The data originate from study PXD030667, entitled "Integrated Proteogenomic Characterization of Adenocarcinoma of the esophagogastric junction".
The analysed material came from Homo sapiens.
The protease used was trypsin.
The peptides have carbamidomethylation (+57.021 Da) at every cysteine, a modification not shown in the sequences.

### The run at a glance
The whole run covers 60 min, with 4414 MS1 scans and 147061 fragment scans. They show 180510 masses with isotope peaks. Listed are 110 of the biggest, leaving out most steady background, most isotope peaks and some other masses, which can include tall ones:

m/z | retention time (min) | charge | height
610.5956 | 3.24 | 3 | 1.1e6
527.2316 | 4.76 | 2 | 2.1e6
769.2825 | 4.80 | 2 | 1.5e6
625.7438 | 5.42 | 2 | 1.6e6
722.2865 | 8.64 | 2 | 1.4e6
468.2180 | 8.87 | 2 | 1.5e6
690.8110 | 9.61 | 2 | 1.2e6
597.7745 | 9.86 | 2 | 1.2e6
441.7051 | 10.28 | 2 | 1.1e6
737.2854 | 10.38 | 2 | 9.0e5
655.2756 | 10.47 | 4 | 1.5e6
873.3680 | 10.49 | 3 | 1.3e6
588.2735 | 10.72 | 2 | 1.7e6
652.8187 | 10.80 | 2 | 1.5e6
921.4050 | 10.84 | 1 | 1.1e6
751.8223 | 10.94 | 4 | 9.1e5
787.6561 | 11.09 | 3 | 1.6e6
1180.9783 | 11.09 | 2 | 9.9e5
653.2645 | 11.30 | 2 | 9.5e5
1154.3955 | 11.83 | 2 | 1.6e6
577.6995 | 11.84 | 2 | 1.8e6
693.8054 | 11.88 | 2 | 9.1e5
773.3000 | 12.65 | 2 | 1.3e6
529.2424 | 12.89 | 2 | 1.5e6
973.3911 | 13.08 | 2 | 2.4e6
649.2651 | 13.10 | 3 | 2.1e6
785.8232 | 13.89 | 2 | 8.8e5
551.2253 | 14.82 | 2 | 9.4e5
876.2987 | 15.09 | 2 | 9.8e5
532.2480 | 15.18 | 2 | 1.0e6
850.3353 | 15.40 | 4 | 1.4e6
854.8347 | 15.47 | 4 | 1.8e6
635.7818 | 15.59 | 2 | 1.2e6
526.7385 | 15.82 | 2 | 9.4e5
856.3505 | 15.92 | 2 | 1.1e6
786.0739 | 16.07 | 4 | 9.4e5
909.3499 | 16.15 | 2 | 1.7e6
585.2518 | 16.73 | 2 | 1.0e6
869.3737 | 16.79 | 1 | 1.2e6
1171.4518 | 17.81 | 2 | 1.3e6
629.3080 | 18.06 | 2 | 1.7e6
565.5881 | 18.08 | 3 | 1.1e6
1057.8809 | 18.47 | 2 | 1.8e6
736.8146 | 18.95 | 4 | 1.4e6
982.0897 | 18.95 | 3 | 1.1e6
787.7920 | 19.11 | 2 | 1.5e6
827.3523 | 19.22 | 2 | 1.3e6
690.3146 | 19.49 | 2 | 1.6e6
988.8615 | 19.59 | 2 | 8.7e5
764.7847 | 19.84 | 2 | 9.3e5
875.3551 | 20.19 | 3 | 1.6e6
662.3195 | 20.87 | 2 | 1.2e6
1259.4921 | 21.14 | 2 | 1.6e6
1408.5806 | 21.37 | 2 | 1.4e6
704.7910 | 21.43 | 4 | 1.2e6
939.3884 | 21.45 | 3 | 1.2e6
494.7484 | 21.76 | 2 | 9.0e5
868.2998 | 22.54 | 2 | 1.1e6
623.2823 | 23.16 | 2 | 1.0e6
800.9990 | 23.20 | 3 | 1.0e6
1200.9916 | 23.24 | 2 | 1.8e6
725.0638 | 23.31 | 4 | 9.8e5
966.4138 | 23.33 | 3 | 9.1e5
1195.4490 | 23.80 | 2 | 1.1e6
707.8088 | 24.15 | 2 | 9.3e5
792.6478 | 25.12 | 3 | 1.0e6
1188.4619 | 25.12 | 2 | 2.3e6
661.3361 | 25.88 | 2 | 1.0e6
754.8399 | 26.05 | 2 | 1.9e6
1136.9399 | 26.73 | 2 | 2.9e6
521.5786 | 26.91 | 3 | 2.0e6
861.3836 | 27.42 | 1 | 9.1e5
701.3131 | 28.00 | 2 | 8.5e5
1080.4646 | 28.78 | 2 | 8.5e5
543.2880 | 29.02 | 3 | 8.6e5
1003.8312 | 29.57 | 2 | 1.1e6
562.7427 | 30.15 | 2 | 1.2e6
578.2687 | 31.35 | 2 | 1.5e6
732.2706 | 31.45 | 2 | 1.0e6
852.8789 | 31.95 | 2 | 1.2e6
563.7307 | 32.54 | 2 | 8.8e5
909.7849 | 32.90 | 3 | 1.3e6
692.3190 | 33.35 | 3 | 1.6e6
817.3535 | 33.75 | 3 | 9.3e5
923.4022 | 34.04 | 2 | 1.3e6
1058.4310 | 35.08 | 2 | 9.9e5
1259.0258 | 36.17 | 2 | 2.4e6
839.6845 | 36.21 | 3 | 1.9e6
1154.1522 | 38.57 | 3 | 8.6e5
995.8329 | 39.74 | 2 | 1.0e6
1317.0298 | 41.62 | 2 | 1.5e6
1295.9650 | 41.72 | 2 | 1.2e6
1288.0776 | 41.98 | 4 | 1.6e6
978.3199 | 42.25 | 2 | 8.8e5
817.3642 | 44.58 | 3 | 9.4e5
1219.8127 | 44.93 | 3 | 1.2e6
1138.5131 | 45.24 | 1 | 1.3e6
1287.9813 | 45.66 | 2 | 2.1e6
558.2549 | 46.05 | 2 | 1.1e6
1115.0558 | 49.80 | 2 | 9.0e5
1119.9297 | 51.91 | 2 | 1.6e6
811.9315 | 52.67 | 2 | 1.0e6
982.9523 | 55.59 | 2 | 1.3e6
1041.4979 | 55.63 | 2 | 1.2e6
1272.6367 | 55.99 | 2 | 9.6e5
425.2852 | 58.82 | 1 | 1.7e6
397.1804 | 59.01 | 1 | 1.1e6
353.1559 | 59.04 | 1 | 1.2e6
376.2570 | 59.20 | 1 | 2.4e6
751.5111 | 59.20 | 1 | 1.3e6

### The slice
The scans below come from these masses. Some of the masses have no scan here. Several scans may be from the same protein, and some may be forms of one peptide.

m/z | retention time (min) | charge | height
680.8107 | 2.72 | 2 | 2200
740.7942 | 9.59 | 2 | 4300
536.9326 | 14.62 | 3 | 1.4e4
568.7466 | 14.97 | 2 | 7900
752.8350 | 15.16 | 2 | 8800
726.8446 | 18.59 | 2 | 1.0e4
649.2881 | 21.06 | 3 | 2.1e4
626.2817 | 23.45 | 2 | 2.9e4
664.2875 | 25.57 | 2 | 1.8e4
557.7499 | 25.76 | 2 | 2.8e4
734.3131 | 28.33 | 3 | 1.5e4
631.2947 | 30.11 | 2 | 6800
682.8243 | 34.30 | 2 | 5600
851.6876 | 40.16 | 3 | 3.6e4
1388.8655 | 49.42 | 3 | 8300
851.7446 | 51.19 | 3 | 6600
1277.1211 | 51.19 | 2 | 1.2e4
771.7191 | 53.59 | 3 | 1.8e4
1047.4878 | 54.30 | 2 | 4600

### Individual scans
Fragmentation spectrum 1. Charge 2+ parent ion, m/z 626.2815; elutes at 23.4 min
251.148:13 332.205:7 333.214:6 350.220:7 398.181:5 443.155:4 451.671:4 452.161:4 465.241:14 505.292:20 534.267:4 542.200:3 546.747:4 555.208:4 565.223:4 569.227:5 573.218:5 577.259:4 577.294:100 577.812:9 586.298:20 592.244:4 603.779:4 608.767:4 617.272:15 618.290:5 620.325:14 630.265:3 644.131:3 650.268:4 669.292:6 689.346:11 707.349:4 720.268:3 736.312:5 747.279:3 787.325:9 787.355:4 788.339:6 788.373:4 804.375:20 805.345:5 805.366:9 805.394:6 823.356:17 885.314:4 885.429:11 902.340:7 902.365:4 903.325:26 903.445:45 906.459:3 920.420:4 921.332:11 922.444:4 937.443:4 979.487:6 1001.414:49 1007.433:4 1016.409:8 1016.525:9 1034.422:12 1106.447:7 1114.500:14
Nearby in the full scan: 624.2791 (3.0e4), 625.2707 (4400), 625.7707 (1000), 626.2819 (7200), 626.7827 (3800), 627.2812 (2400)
Best candidate: HLVDS[Phospho]DSSLAK 99%
Protein: Metalloreductase STEAP3 (STEAP3, Q658P3)
Peak annotations: {"y5": 505.292, "y6": 620.325, "y7": 787.325, "y8": 902.340, "y8^2": 451.671, "y9": 1001.414, "y10": 1114.500, "b2": 251.148, "b3": 350.220, "b4": 465.241, "b6": 747.279, "b8": 921.332, "b9": 1034.422, "y7-98": 689.346, "y8-98": 804.375, "y8-17": 885.314, "y9-98": 903.445, "y10-98": 1016.525, "b3-18": 332.205, "b5-98": 534.267, "b7-98": 736.312, "b8-98": 823.356, "b8-18": 903.325, "b8-18^2": 452.161, "b9-18": 1016.409, "parent-98^2": 577.294, "parent-18^2": 617.272}

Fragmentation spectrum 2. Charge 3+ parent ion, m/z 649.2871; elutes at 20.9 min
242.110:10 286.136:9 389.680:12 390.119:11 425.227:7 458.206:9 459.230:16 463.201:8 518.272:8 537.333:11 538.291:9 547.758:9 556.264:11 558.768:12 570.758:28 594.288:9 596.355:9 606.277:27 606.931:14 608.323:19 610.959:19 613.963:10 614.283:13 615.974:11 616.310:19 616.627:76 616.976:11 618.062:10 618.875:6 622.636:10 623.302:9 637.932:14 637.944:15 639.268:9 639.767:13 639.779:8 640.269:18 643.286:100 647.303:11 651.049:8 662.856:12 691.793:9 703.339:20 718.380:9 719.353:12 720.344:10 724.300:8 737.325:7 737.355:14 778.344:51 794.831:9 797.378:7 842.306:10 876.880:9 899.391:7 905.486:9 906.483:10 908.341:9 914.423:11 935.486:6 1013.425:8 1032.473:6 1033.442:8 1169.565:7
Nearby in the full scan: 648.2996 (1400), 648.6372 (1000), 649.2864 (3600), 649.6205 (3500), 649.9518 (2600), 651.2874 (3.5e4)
Best candidate: EPVRADS[Phospho]PVHMEQQSR 90%
Protein: Mediator of RNA polymerase II transcription subunit 26 (MED26, O95402)
Peak annotations: {"y4": 518.272, "y5": 647.303, "y6": 778.344, "y6^2": 389.680, "y7^2": 458.206, "y9^2": 556.264, "y10^2": 639.767, "y15^3": 606.277, "y9-17^2": 547.758, "y12-17^2": 724.300, "b7-98": 737.355, "b9-18": 1013.425, "parent-98^3": 616.627, "parent-18^3": 643.286, "y10^2 isotope": 640.269}

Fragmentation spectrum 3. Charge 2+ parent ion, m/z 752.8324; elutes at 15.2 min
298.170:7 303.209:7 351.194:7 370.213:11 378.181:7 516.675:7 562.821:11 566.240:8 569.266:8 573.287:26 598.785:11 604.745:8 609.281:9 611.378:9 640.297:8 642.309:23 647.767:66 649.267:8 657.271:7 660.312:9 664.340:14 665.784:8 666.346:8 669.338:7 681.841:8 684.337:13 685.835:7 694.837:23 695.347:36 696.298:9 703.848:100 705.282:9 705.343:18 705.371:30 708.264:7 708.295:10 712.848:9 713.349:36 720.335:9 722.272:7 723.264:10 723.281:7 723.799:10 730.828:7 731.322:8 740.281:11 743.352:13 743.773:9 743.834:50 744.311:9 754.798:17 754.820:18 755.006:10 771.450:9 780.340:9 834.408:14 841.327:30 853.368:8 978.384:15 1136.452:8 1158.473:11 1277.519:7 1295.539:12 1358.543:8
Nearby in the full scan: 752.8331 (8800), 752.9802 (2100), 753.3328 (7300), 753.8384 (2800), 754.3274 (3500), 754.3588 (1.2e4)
Best candidate: PISAGTHTS[Phospho]PEAEK 95%
Protein: Transcription factor HIVEP3 (HIVEP3, Q5T1R4)
Peak annotations: {"y5": 573.287, "y6": 740.281, "y7": 841.327, "y8": 978.384, "y10": 1136.452, "y12^2": 647.767, "b3": 298.170, "b7": 664.340, "b11": 1158.473, "b13": 1358.543, "y6-98": 642.309, "y6-18": 722.272, "y7-98": 743.352, "b9-98": 834.408, "parent-98^2": 703.848, "parent-17^2": 744.311}

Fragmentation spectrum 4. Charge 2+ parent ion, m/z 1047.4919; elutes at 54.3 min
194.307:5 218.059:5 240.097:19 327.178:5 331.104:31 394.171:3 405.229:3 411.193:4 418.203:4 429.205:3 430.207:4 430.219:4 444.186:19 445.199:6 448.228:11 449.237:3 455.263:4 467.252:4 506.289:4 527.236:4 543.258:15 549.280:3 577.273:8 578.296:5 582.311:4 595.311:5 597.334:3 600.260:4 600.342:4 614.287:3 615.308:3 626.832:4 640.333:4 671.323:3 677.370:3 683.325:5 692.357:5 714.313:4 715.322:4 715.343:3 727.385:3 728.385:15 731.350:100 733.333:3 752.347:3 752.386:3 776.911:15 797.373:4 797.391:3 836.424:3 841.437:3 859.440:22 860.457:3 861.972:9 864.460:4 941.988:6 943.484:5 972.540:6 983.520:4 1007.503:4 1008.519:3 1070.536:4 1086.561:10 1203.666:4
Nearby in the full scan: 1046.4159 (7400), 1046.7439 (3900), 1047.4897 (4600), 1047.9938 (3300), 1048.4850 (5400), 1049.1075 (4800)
Best candidate: [Acetyl]-ACGLVAS[Phospho]NLNLKPGECLR 99%
Protein: Galectin-1 (LGALS1, P09382)
Peak annotations: {"y3": 448.228, "y4": 577.273, "y6": 731.350, "y7": 859.440, "y8": 972.540, "y9": 1086.561, "y10^2": 600.342, "b3": 331.104, "b4": 444.186, "b5": 543.258, "b6": 614.287, "y3-18": 430.219, "y6-17": 714.313, "y7-18": 841.437, "y13-98^2": 727.385, "y14-98^2": 776.911, "y16-98^2": 861.972, "y17-98^2": 941.988, "b7-98": 683.325, "b8-98": 797.373, "CG internal": 218.059, "CGLV internal": 430.207}

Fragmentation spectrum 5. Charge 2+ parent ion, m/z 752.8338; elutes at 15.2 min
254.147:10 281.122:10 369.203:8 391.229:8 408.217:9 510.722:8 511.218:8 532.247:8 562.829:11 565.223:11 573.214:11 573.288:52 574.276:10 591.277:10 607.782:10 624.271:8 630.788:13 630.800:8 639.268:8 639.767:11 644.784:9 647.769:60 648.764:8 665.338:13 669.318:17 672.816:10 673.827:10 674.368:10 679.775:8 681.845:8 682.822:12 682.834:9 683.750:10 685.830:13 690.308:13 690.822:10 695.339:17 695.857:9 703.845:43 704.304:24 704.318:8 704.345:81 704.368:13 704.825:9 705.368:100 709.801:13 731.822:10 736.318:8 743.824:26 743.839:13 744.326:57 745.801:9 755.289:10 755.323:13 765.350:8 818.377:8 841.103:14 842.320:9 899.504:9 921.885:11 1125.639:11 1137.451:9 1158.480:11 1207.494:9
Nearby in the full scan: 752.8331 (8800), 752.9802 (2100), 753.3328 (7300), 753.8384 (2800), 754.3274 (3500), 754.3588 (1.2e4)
Best candidate: PISAGTHTS[Phospho]PEAEK 30% / PISAGT[Phospho]HTSPEAEK 10% / PISAGTHT[Phospho]SPEAEK 10%
The site of the modification is ambiguous.
Protein: Transcription factor HIVEP3 (HIVEP3, Q5T1R4), if the peptide is right
Peak annotations, taking the likeliest candidate: {"y5": 573.288, "y11": 1207.494, "y12^2": 647.769, "y13^2": 704.318, "b11": 1158.480, "b13^2": 679.775, "b5-18": 408.217, "b13-98^2": 630.800, "parent-98^2": 703.845, "parent-18^2": 743.839, "parent-17^2": 744.326, "y13^2 isotope": 704.825}

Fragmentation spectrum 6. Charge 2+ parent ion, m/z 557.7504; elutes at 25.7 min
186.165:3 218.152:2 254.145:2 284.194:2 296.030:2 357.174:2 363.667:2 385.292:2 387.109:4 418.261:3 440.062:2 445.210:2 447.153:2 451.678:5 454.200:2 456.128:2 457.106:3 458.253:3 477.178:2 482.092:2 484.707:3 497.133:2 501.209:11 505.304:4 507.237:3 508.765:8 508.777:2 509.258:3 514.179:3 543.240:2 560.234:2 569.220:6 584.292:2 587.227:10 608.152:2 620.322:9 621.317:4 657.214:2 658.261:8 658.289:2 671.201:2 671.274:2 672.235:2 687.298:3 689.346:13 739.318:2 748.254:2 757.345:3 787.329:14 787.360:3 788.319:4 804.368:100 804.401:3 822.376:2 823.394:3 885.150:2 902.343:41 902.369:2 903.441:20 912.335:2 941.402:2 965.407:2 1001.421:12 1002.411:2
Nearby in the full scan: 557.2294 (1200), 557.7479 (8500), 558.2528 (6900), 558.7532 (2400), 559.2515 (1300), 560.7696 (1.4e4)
Relative to scan 1, the neutral mass is about 137.06 Da lighter. The peaks in common include scan 1's y5, y6, y7, y8, y8^2 and y9.
Best candidate: LVDS[Phospho]DSSLAK 98%
Protein: Metalloreductase STEAP3 (STEAP3, Q658P3)
Peak annotations: {"y2": 218.152, "y4": 418.261, "y5": 505.304, "y6": 620.322, "y7": 787.329, "y8": 902.343, "y8^2": 451.678, "y9": 1001.421, "y9^2": 501.209, "y7-98": 689.346, "y8-98": 804.368, "y9-98": 903.441, "b4-18": 477.178, "parent-98^2": 508.765}

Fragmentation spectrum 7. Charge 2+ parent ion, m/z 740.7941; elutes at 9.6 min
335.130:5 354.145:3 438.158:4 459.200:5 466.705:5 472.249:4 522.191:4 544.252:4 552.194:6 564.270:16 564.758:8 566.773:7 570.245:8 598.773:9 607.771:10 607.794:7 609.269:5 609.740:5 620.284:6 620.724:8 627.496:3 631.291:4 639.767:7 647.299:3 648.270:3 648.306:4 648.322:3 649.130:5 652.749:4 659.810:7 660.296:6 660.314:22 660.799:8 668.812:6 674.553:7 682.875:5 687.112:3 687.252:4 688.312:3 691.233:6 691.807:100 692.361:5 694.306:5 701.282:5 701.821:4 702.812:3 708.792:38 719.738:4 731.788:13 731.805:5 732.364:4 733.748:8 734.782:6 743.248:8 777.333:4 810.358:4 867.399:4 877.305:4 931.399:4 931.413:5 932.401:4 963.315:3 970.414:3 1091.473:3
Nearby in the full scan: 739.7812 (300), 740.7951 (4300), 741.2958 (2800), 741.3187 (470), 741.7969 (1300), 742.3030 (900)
Best candidate: ADS[Phospho]PVHM[Oxidation]EQQSR 98%
Protein: Mediator of RNA polymerase II transcription subunit 26 (MED26, O95402)
Peak annotations: {"y5": 647.299, "y7": 931.399, "y9^2": 564.270, "b6": 687.252, "b8": 963.315, "y6-17": 777.333, "y7-64": 867.399, "y10-98^2": 598.773, "parent-98^2": 691.807, "parent-64^2": 708.792, "parent-18^2": 731.788, "y7 isotope": 932.401}

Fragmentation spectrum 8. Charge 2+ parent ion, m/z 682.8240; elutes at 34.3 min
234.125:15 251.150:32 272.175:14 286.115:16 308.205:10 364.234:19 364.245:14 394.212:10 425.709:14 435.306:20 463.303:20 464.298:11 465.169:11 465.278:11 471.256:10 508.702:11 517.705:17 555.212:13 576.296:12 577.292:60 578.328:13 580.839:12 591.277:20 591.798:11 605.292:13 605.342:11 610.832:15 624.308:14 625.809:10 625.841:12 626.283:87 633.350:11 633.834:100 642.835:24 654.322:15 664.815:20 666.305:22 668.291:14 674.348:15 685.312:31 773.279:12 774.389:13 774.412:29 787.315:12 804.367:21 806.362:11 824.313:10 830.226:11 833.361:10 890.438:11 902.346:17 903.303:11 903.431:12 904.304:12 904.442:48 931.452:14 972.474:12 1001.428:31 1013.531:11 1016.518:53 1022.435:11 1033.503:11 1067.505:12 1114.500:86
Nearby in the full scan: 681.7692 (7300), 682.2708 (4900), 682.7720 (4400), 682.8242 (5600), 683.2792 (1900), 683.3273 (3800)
Best candidate: LHLVDSDS[Phospho]SLAK 35% / LHLVDS[Phospho]DSSLAK 35% / LHLVDSDSS[Phospho]LAK 30%
The site of the modification is ambiguous.
Protein: Metalloreductase STEAP3 (STEAP3, Q658P3)
Peak annotations, taking the likeliest candidate: {"y7": 787.315, "y8": 902.346, "y9": 1001.428, "y10": 1114.500, "y11^2": 626.283, "b2": 251.150, "b3": 364.234, "b4": 463.303, "b5": 578.328, "b9^2": 517.705, "y8-98": 804.367, "y9-98": 903.431, "y10-98": 1016.518, "y11-98^2": 577.292, "b9-18^2": 508.702, "a4": 435.306, "parent-98^2": 633.834}

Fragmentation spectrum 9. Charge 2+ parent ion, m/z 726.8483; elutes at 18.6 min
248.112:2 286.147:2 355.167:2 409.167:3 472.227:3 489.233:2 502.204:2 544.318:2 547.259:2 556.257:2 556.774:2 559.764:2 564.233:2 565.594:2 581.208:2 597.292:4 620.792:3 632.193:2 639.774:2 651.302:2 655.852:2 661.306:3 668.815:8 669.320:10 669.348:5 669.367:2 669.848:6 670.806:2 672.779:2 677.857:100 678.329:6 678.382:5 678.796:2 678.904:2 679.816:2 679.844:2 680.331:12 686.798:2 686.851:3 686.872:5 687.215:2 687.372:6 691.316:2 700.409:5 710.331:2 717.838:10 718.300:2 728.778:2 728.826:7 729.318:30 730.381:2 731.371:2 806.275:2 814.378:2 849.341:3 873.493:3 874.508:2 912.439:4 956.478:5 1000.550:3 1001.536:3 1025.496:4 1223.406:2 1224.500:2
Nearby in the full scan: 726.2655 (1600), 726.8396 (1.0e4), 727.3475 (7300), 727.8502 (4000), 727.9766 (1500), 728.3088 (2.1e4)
Best candidate: RES[Phospho]QTALVANQR 90%
Protein: Transmembrane protein 100 (TMEM100, Q9NV29)
Peak annotations: {"y6": 700.409, "y9": 1000.550, "b2": 286.147, "b4": 581.208, "b3-98": 355.167, "b7-17": 849.341, "parent-98^2": 677.857, "parent-18^2": 717.838}

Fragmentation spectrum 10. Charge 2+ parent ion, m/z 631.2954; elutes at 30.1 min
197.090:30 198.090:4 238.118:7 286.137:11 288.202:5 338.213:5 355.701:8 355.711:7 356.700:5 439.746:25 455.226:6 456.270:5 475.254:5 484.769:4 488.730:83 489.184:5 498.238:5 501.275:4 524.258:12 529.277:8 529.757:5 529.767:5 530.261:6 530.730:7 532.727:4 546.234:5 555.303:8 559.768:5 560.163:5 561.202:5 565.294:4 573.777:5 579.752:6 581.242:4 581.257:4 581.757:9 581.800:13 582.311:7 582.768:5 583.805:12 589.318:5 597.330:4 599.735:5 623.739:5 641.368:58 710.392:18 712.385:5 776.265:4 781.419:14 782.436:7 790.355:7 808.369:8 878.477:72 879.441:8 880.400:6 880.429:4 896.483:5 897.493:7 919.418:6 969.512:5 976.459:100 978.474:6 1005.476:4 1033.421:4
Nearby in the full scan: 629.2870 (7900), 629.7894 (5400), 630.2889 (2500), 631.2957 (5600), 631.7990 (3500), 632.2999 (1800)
Best candidate: [Acetyl]-TAAPAS[Phospho]PQQIR 99%
Protein: Mediator of RNA polymerase II transcription subunit 26 (MED26, O95402)
Peak annotations: {"y2": 288.202, "y5": 641.368, "y6": 808.369, "y8": 976.459, "y8^2": 488.730, "y9^2": 524.258, "y10^2": 559.768, "b3": 286.137, "y6-98": 710.392, "y6-18": 790.355, "y6-98^2": 355.701, "y7-98": 781.419, "y8-98": 878.477, "y8-98^2": 439.746, "b2-18": 197.090, "parent-98^2": 582.311, "PAS[Phospho]PQ internal": 561.202}

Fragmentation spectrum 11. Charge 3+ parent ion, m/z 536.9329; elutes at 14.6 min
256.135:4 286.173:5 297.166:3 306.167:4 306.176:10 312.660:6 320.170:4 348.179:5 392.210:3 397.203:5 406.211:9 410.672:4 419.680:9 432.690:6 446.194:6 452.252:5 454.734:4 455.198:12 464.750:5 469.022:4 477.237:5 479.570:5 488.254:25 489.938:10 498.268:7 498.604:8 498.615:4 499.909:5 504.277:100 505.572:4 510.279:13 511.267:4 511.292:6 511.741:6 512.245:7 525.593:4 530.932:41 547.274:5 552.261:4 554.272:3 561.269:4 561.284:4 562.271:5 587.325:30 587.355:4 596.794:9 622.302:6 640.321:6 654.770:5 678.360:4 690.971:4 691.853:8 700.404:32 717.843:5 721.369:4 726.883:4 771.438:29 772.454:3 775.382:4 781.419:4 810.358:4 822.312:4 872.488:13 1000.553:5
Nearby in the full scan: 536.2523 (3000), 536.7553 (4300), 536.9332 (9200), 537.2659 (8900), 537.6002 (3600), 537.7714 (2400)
Best candidate: RRES[Phospho]QTALVANQR 99%
Protein: Transmembrane protein 100 (TMEM100, Q9NV29)
Peak annotations: {"y4": 488.254, "y5": 587.325, "y6": 700.404, "y7": 771.438, "y8": 872.488, "y9": 1000.553, "b6^2": 419.680, "b7^2": 455.198, "b8^2": 511.741, "b9^2": 561.284, "b10^2": 596.794, "b12^2": 717.843, "b4-98": 511.267, "b4-98^2": 256.135, "b5-98^2": 320.170, "b6-18^2": 410.672, "b7-98^2": 406.211, "b7-18^2": 446.194, "b9-18^2": 552.261, "parent-98^3": 504.277, "parent-18^3": 530.932, "TAL internal": 286.173, "b8^2 isotope": 512.245}

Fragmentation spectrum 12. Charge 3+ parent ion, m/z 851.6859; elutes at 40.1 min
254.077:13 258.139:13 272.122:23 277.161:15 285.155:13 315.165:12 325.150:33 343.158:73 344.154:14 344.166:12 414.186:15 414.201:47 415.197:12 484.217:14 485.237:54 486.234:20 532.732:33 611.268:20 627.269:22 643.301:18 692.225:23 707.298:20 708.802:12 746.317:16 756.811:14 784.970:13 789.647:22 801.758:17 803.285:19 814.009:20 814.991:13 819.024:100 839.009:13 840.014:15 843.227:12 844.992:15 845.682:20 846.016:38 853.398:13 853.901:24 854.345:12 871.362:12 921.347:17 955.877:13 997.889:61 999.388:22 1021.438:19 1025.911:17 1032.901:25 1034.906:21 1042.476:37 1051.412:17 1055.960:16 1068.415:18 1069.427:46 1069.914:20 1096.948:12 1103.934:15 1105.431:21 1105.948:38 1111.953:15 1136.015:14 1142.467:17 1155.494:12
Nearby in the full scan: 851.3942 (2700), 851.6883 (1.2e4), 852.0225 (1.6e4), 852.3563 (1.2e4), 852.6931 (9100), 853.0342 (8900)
Best candidate: unassigned

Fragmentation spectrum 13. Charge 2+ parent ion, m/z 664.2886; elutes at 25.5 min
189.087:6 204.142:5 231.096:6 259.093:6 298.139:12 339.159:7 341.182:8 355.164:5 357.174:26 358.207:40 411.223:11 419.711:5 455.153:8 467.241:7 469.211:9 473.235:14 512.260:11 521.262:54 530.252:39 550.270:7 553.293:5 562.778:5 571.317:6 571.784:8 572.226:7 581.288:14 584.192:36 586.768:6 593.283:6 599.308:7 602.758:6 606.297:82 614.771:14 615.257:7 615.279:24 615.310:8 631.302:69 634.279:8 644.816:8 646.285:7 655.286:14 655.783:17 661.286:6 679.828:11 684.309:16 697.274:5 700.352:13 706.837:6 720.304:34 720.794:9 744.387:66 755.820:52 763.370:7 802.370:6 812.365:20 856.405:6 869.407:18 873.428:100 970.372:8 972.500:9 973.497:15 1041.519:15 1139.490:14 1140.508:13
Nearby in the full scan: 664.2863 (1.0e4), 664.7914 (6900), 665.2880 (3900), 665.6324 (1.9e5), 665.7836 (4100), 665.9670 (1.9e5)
Best candidate: STS[Phospho]VELTGDPNK 99%
Protein: Hydroxycarboxylic acid receptor 2 (HCAR2, Q8TDS4) (or a close relative)
Peak annotations: {"y3": 358.207, "y4": 473.235, "y5": 530.252, "y6": 631.302, "y7": 744.387, "y8": 873.428, "y9": 972.500, "y10": 1139.490, "b2": 189.087, "b4": 455.153, "b5": 584.192, "b6": 697.274, "b9": 970.372, "y3-17": 341.182, "y8-17": 856.405, "y10-98": 1041.519, "y10-98^2": 521.262, "y11-98^2": 571.784, "b4-98": 357.174, "b6-98": 599.308, "b7-98": 700.352, "parent-98^2": 615.310, "parent-18^2": 655.286, "parent-17^2": 655.783}

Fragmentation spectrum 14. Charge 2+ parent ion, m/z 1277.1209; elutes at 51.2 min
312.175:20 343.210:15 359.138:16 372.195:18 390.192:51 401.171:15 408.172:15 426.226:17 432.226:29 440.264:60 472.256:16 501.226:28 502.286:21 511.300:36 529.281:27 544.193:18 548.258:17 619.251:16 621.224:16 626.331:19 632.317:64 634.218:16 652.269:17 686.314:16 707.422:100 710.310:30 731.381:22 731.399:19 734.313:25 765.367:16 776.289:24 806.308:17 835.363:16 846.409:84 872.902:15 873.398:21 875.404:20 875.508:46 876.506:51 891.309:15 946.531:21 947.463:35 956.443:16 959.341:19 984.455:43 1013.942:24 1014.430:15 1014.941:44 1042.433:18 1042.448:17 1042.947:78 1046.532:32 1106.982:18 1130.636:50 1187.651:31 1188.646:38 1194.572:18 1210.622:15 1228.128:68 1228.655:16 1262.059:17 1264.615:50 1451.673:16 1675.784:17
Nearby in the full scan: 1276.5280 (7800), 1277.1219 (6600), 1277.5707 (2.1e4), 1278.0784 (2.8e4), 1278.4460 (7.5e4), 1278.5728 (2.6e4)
Best candidate: S[Phospho]KSFDYGSLSLTGPSAPAPVAPPAR 60% / SKS[Phospho]FDYGSLSLTGPSAPAPVAPPAR 10% / SKSFDYGSLS[Phospho]LTGPSAPAPVAPPAR 10% / SKSFDYGS[Phospho]LSLTGPSAPAPVAPPAR 5%
The site of the modification is ambiguous.
Protein: Transcription factor HIVEP3 (HIVEP3, Q5T1R4)
Peak annotations, taking the likeliest candidate: {"y3": 343.210, "y4": 440.264, "y5": 511.300, "y7": 707.422, "y9": 875.508, "y12": 1130.636, "y13": 1187.651, "b4-98": 432.226, "b6-98": 710.310, "parent-98^2": 1228.128, "y9 isotope": 876.506, "y13 isotope": 1188.646}

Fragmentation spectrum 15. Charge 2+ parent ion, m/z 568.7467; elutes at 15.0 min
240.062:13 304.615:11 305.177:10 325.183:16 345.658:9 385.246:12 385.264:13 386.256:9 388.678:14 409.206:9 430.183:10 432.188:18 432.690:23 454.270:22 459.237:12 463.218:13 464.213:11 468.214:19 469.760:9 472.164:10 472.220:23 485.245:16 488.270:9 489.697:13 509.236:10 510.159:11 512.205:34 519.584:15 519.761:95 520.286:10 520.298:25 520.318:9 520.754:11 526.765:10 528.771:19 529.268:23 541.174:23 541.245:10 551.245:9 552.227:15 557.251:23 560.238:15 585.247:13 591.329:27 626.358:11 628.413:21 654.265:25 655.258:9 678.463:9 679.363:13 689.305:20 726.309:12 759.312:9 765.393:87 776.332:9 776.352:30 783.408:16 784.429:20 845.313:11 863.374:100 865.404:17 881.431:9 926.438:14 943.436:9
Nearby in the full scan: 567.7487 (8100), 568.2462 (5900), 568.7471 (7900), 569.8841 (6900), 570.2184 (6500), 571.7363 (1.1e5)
Best candidate: LCSSHS[Phospho]PLR 99%
Protein: Multiple C2 and transmembrane domain-containing protein 2 (MCTP2, Q6DN12)
Peak annotations: {"y5": 689.305, "y6": 776.352, "y6^2": 388.678, "y7": 863.374, "y7^2": 432.188, "y8^2": 512.205, "b5": 585.247, "y4-98": 454.270, "y5-98": 591.329, "y6-17": 759.312, "y7-98": 765.393, "y8-98^2": 463.218, "b4-18": 430.183, "b6-98": 654.265, "a5": 557.251, "parent-98^2": 519.761, "parent-17^2": 560.238}

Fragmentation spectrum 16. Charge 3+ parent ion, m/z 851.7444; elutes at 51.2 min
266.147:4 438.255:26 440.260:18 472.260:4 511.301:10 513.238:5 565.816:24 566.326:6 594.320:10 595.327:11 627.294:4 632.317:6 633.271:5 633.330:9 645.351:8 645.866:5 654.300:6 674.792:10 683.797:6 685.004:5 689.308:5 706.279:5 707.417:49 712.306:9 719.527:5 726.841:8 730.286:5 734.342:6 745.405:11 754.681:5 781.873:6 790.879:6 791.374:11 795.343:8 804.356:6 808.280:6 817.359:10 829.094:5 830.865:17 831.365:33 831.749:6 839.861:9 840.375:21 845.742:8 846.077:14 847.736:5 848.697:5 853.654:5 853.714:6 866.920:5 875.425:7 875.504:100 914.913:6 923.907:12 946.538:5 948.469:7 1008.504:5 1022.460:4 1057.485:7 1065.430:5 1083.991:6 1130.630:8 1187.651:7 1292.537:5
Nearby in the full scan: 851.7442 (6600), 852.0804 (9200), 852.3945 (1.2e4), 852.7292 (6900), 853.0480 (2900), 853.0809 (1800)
Best candidate: SKSFDY[Phospho]GSLSLTGPSAPAPVAPPAR 40% / S[Phospho]KSFDYGSLSLTGPSAPAPVAPPAR 25% / SKS[Phospho]FDYGSLSLTGPSAPAPVAPPAR 15%
The site of the modification is ambiguous.
Protein: Transcription factor HIVEP3 (HIVEP3, Q5T1R4)
Peak annotations, taking the likeliest candidate: {"y4": 440.260, "y5": 511.301, "y7": 707.417, "y9": 875.504, "y9^2": 438.255, "y10": 946.538, "y12": 1130.630, "y12^2": 565.816, "y13": 1187.651, "y13^2": 594.320, "b6": 808.280, "b9": 1065.430, "b11^2": 633.271, "b12^2": 683.797, "b13^2": 712.306, "b15^2": 804.356, "b16^2": 839.861, "b18^2": 923.907, "b21^2": 1057.485, "b12-18^2": 674.792, "b15-18^2": 795.343, "b16-18^2": 830.865, "b16-17^2": 831.365, "b18-18^2": 914.913, "parent-18^3": 845.742, "parent-17^3": 846.077, "PAP internal": 266.147}

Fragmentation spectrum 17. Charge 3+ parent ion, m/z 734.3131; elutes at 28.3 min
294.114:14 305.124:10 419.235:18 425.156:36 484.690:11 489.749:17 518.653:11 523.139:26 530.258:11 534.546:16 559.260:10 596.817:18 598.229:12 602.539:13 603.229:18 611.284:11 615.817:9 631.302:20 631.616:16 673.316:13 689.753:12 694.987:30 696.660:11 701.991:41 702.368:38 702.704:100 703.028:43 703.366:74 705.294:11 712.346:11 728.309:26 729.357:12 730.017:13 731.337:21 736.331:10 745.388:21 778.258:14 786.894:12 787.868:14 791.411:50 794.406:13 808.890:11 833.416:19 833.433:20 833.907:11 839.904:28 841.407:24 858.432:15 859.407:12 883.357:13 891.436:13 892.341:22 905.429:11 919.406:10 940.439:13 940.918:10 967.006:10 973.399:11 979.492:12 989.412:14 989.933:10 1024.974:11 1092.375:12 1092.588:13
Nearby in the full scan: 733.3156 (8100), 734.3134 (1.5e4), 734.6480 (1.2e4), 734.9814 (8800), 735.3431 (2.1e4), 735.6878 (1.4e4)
Best candidate: S[Phospho]HSMPSAACTISTPHHPFR 80% / SHS[Phospho]MPSAACTISTPHHPFR 10%
The site of the modification is ambiguous.
Protein: Transcription factor HIVEP3 (HIVEP3, Q5T1R4)
Peak annotations, taking the likeliest candidate: {"y3": 419.235, "y8^2": 489.749, "y10^2": 596.817, "y12^2": 712.346, "y15^2": 839.904, "y16^2": 905.429, "b4": 523.139, "b7": 778.258, "b8^2": 425.156, "y17-17^2": 940.439, "b3-98": 294.114, "b6-98^2": 305.124, "b10-18": 1092.375, "b11-18^2": 603.229, "parent-18^3": 728.309}

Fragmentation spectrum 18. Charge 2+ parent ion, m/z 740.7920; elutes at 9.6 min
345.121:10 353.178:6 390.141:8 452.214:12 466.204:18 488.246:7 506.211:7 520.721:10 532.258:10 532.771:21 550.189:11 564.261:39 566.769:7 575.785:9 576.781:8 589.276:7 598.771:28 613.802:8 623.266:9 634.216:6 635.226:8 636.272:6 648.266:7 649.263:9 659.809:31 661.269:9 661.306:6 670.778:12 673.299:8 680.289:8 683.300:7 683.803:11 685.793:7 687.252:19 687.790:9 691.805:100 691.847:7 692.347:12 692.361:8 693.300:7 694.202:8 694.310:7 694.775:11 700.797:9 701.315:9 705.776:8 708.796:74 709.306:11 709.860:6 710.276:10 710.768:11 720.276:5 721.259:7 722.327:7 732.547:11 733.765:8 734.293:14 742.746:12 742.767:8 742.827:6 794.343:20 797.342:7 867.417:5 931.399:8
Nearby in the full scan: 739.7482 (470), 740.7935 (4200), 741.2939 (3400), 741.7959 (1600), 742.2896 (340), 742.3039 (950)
The same precursor as scan 7 and at about the same time. Shared peaks include that scan's b6, y7 and y9^2.
Best candidate: ADS[Phospho]PVHM[Oxidation]EQQSR 90%
Protein: Mediator of RNA polymerase II transcription subunit 26 (MED26, O95402)
Peak annotations: {"y6": 794.343, "y7": 931.399, "y7^2": 466.204, "y9^2": 564.261, "b5": 550.189, "b6": 687.252, "y10-98^2": 598.771, "b5-98": 452.214, "b6-98": 589.276, "parent-98^2": 691.805, "parent-64^2": 708.796}

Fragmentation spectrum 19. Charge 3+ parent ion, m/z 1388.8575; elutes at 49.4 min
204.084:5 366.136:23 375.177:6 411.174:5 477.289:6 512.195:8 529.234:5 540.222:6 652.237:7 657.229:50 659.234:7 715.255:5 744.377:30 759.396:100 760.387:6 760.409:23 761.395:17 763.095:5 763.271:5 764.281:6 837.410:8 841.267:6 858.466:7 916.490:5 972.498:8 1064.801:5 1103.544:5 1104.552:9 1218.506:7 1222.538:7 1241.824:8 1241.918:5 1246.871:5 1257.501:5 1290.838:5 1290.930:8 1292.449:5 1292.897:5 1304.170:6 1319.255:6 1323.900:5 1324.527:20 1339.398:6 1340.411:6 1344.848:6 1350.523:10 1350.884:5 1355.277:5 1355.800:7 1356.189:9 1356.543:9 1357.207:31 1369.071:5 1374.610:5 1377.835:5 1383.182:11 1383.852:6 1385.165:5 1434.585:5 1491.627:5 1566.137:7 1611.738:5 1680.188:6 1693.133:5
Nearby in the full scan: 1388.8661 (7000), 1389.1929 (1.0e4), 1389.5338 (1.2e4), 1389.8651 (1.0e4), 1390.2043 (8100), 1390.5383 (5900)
Best candidate: EETEYEYS[Phospho]GSEEEDDS[Phospho]HGEEGEPSSIMNVPGESTLR 15% / EETEYEYS[Phospho]GS[Phospho]EEEDDSHGEEGEPSSIMNVPGESTLR 10% / EETEYEYSGS[Phospho]EEEDDS[Phospho]HGEEGEPSSIMNVPGESTLR 10%
The site of the modification is ambiguous.
Protein: Misshapen-like kinase 1 (MINK1, Q8N4C8), if the peptide is right
Peak annotations, taking the likeliest candidate: {"y7": 759.396, "y8": 858.466, "y9": 972.498, "y10": 1103.544, "y14^2": 744.377, "y16^2": 837.410, "b5": 652.237, "b22^2": 1339.398, "b6-18": 763.271, "parent-98^3": 1356.189, "parent-17^3": 1383.182}

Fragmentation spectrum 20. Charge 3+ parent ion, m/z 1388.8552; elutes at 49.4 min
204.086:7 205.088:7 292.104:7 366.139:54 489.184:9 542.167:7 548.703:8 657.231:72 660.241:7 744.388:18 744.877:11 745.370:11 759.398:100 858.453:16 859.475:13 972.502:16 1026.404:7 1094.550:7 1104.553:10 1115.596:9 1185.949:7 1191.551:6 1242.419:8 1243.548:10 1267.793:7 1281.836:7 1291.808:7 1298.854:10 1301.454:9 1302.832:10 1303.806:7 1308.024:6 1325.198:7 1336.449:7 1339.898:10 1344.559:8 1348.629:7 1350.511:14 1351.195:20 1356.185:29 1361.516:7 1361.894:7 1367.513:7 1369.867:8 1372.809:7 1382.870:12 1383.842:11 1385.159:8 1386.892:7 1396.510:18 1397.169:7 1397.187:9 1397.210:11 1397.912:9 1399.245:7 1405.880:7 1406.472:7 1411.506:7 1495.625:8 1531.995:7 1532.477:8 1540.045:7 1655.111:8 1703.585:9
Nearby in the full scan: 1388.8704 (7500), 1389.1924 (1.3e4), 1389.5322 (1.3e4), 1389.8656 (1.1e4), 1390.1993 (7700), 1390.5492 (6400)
Best candidate: unidentified

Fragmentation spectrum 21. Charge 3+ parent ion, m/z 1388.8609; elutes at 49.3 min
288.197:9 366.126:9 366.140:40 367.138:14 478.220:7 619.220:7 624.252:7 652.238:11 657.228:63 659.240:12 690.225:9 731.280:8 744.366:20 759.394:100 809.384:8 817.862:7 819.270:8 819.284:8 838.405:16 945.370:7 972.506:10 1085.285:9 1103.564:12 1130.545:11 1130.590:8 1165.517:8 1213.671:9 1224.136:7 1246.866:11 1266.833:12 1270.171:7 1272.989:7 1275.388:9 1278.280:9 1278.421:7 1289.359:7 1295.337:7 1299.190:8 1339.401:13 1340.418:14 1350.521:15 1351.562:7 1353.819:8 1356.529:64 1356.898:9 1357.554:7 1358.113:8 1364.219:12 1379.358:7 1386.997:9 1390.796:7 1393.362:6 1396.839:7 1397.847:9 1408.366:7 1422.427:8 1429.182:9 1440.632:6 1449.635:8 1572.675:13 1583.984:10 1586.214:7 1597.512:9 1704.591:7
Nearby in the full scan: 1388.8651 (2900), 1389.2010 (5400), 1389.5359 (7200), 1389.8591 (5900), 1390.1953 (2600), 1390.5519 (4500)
Best candidate: EETEYEYS[Phospho]GSEEEDDS[Phospho]HGEEGEPSSIMNVPGESTLR 10% / EETEYEYS[Phospho]GS[Phospho]EEEDDSHGEEGEPSSIMNVPGESTLR 10% / EETEYEYSGS[Phospho]EEEDDS[Phospho]HGEEGEPSSIMNVPGESTLR 5%
The site of the modification is ambiguous.
Protein: Misshapen-like kinase 1 (MINK1, Q8N4C8), if the peptide is right
Peak annotations, taking the likeliest candidate: {"y2": 288.197, "y7": 759.394, "y9": 972.506, "y10": 1103.564, "y14^2": 744.366, "b5": 652.238, "b22^2": 1339.401, "b24-18^2": 1422.427}

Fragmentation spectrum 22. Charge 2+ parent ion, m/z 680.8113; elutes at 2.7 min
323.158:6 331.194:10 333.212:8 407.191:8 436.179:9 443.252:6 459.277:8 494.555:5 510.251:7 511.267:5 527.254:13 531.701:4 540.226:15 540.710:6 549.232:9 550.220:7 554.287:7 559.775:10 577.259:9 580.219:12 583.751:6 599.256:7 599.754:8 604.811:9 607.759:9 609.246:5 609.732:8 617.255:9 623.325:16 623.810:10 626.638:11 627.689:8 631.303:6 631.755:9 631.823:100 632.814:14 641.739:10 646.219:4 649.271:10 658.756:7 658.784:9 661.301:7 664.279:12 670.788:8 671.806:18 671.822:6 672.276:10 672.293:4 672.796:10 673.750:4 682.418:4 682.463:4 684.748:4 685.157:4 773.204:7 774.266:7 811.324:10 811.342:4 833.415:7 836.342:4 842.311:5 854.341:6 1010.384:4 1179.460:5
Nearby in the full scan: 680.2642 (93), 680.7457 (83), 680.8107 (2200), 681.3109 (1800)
Best candidate: RRES[Phospho]ASSSSSVK 35% / RRESASS[Phospho]SSSVK 15% / RRESASSSS[Phospho]SVK 15% / RRESAS[Phospho]SSSSVK 15%
The site of the modification is ambiguous.
Protein: DNA methyltransferase 1-associated protein 1 (DMAP1, Q9NPF5), if the peptide is right
Peak annotations, taking the likeliest candidate: {"y3": 333.212, "b4": 609.246, "b7": 854.341, "b11^2": 607.759, "b4-98": 511.267, "b7-18": 836.342, "b10-18^2": 549.232, "b11-17^2": 599.256, "parent-98^2": 631.823, "parent-18^2": 671.806, "parent-17^2": 672.293, "b11-17^2 isotope": 599.754}

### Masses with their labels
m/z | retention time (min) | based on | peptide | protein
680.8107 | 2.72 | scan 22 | RRES[Phospho]ASSSSSVK (only a guess) | DMAP1, if the peptide is right
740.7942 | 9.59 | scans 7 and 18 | ADS[Phospho]PVHM[Oxidation]EQQSR | MED26
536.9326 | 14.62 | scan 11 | RRES[Phospho]QTALVANQR | TMEM100
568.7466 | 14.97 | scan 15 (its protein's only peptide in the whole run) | LCSSHS[Phospho]PLR | MCTP2 (rests on one peptide)
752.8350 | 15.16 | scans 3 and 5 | PISAGTHTS[Phospho]PEAEK | HIVEP3
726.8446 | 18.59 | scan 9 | RES[Phospho]QTALVANQR | TMEM100
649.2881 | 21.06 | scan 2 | EPVRADS[Phospho]PVHMEQQSR | MED26
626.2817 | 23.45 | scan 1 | HLVDS[Phospho]DSSLAK | STEAP3
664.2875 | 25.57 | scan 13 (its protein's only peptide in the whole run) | STS[Phospho]VELTGDPNK | HCAR2 (or a close relative) (rests on one peptide)
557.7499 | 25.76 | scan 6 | LVDS[Phospho]DSSLAK | STEAP3
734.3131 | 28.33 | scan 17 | S[Phospho]HSMPSAACTISTPHHPFR (site uncertain) | HIVEP3
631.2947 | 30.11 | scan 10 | [Acetyl]-TAAPAS[Phospho]PQQIR | MED26
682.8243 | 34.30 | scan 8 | LHLVDSDS[Phospho]SLAK (site uncertain) | STEAP3
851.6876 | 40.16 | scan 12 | unknown | -
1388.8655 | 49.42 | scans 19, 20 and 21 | EETEYEYS[Phospho]GSEEEDDS[Phospho]HGEEGEPSSIMNVPGESTLR (only a guess) | MINK1, if the peptide is right
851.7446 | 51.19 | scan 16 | SKSFDY[Phospho]GSLSLTGPSAPAPVAPPAR (site uncertain) | HIVEP3
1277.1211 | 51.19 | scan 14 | S[Phospho]KSFDYGSLSLTGPSAPAPVAPPAR (site uncertain) | HIVEP3
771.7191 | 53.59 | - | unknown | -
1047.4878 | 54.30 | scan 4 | [Acetyl]-ACGLVAS[Phospho]NLNLKPGECLR | LGALS1

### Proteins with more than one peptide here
- Scans 1, 6 and 8: 3 peptides of Metalloreductase STEAP3 (STEAP3, Q658P3). These scans cover residues 12-23 of its 488 residues.
- Scans 2, 7, 10 and 18: 3 peptides of Mediator of RNA polymerase II transcription subunit 26 (MED26, O95402). These scans cover residues 2-12 and 441-456 of its 600 residues.
- Scans 3, 14, 16 and 17: 3 peptides of Transcription factor HIVEP3 (HIVEP3, Q5T1R4). These scans cover residues 540-558, 674-687 and 1010-1034 of its 2406 residues. Scan 5 may belong here too.
- Scans 9 and 11: 2 peptides of Transmembrane protein 100 (TMEM100, Q9NV29). These scans cover residues 118-130 of its 134 residues.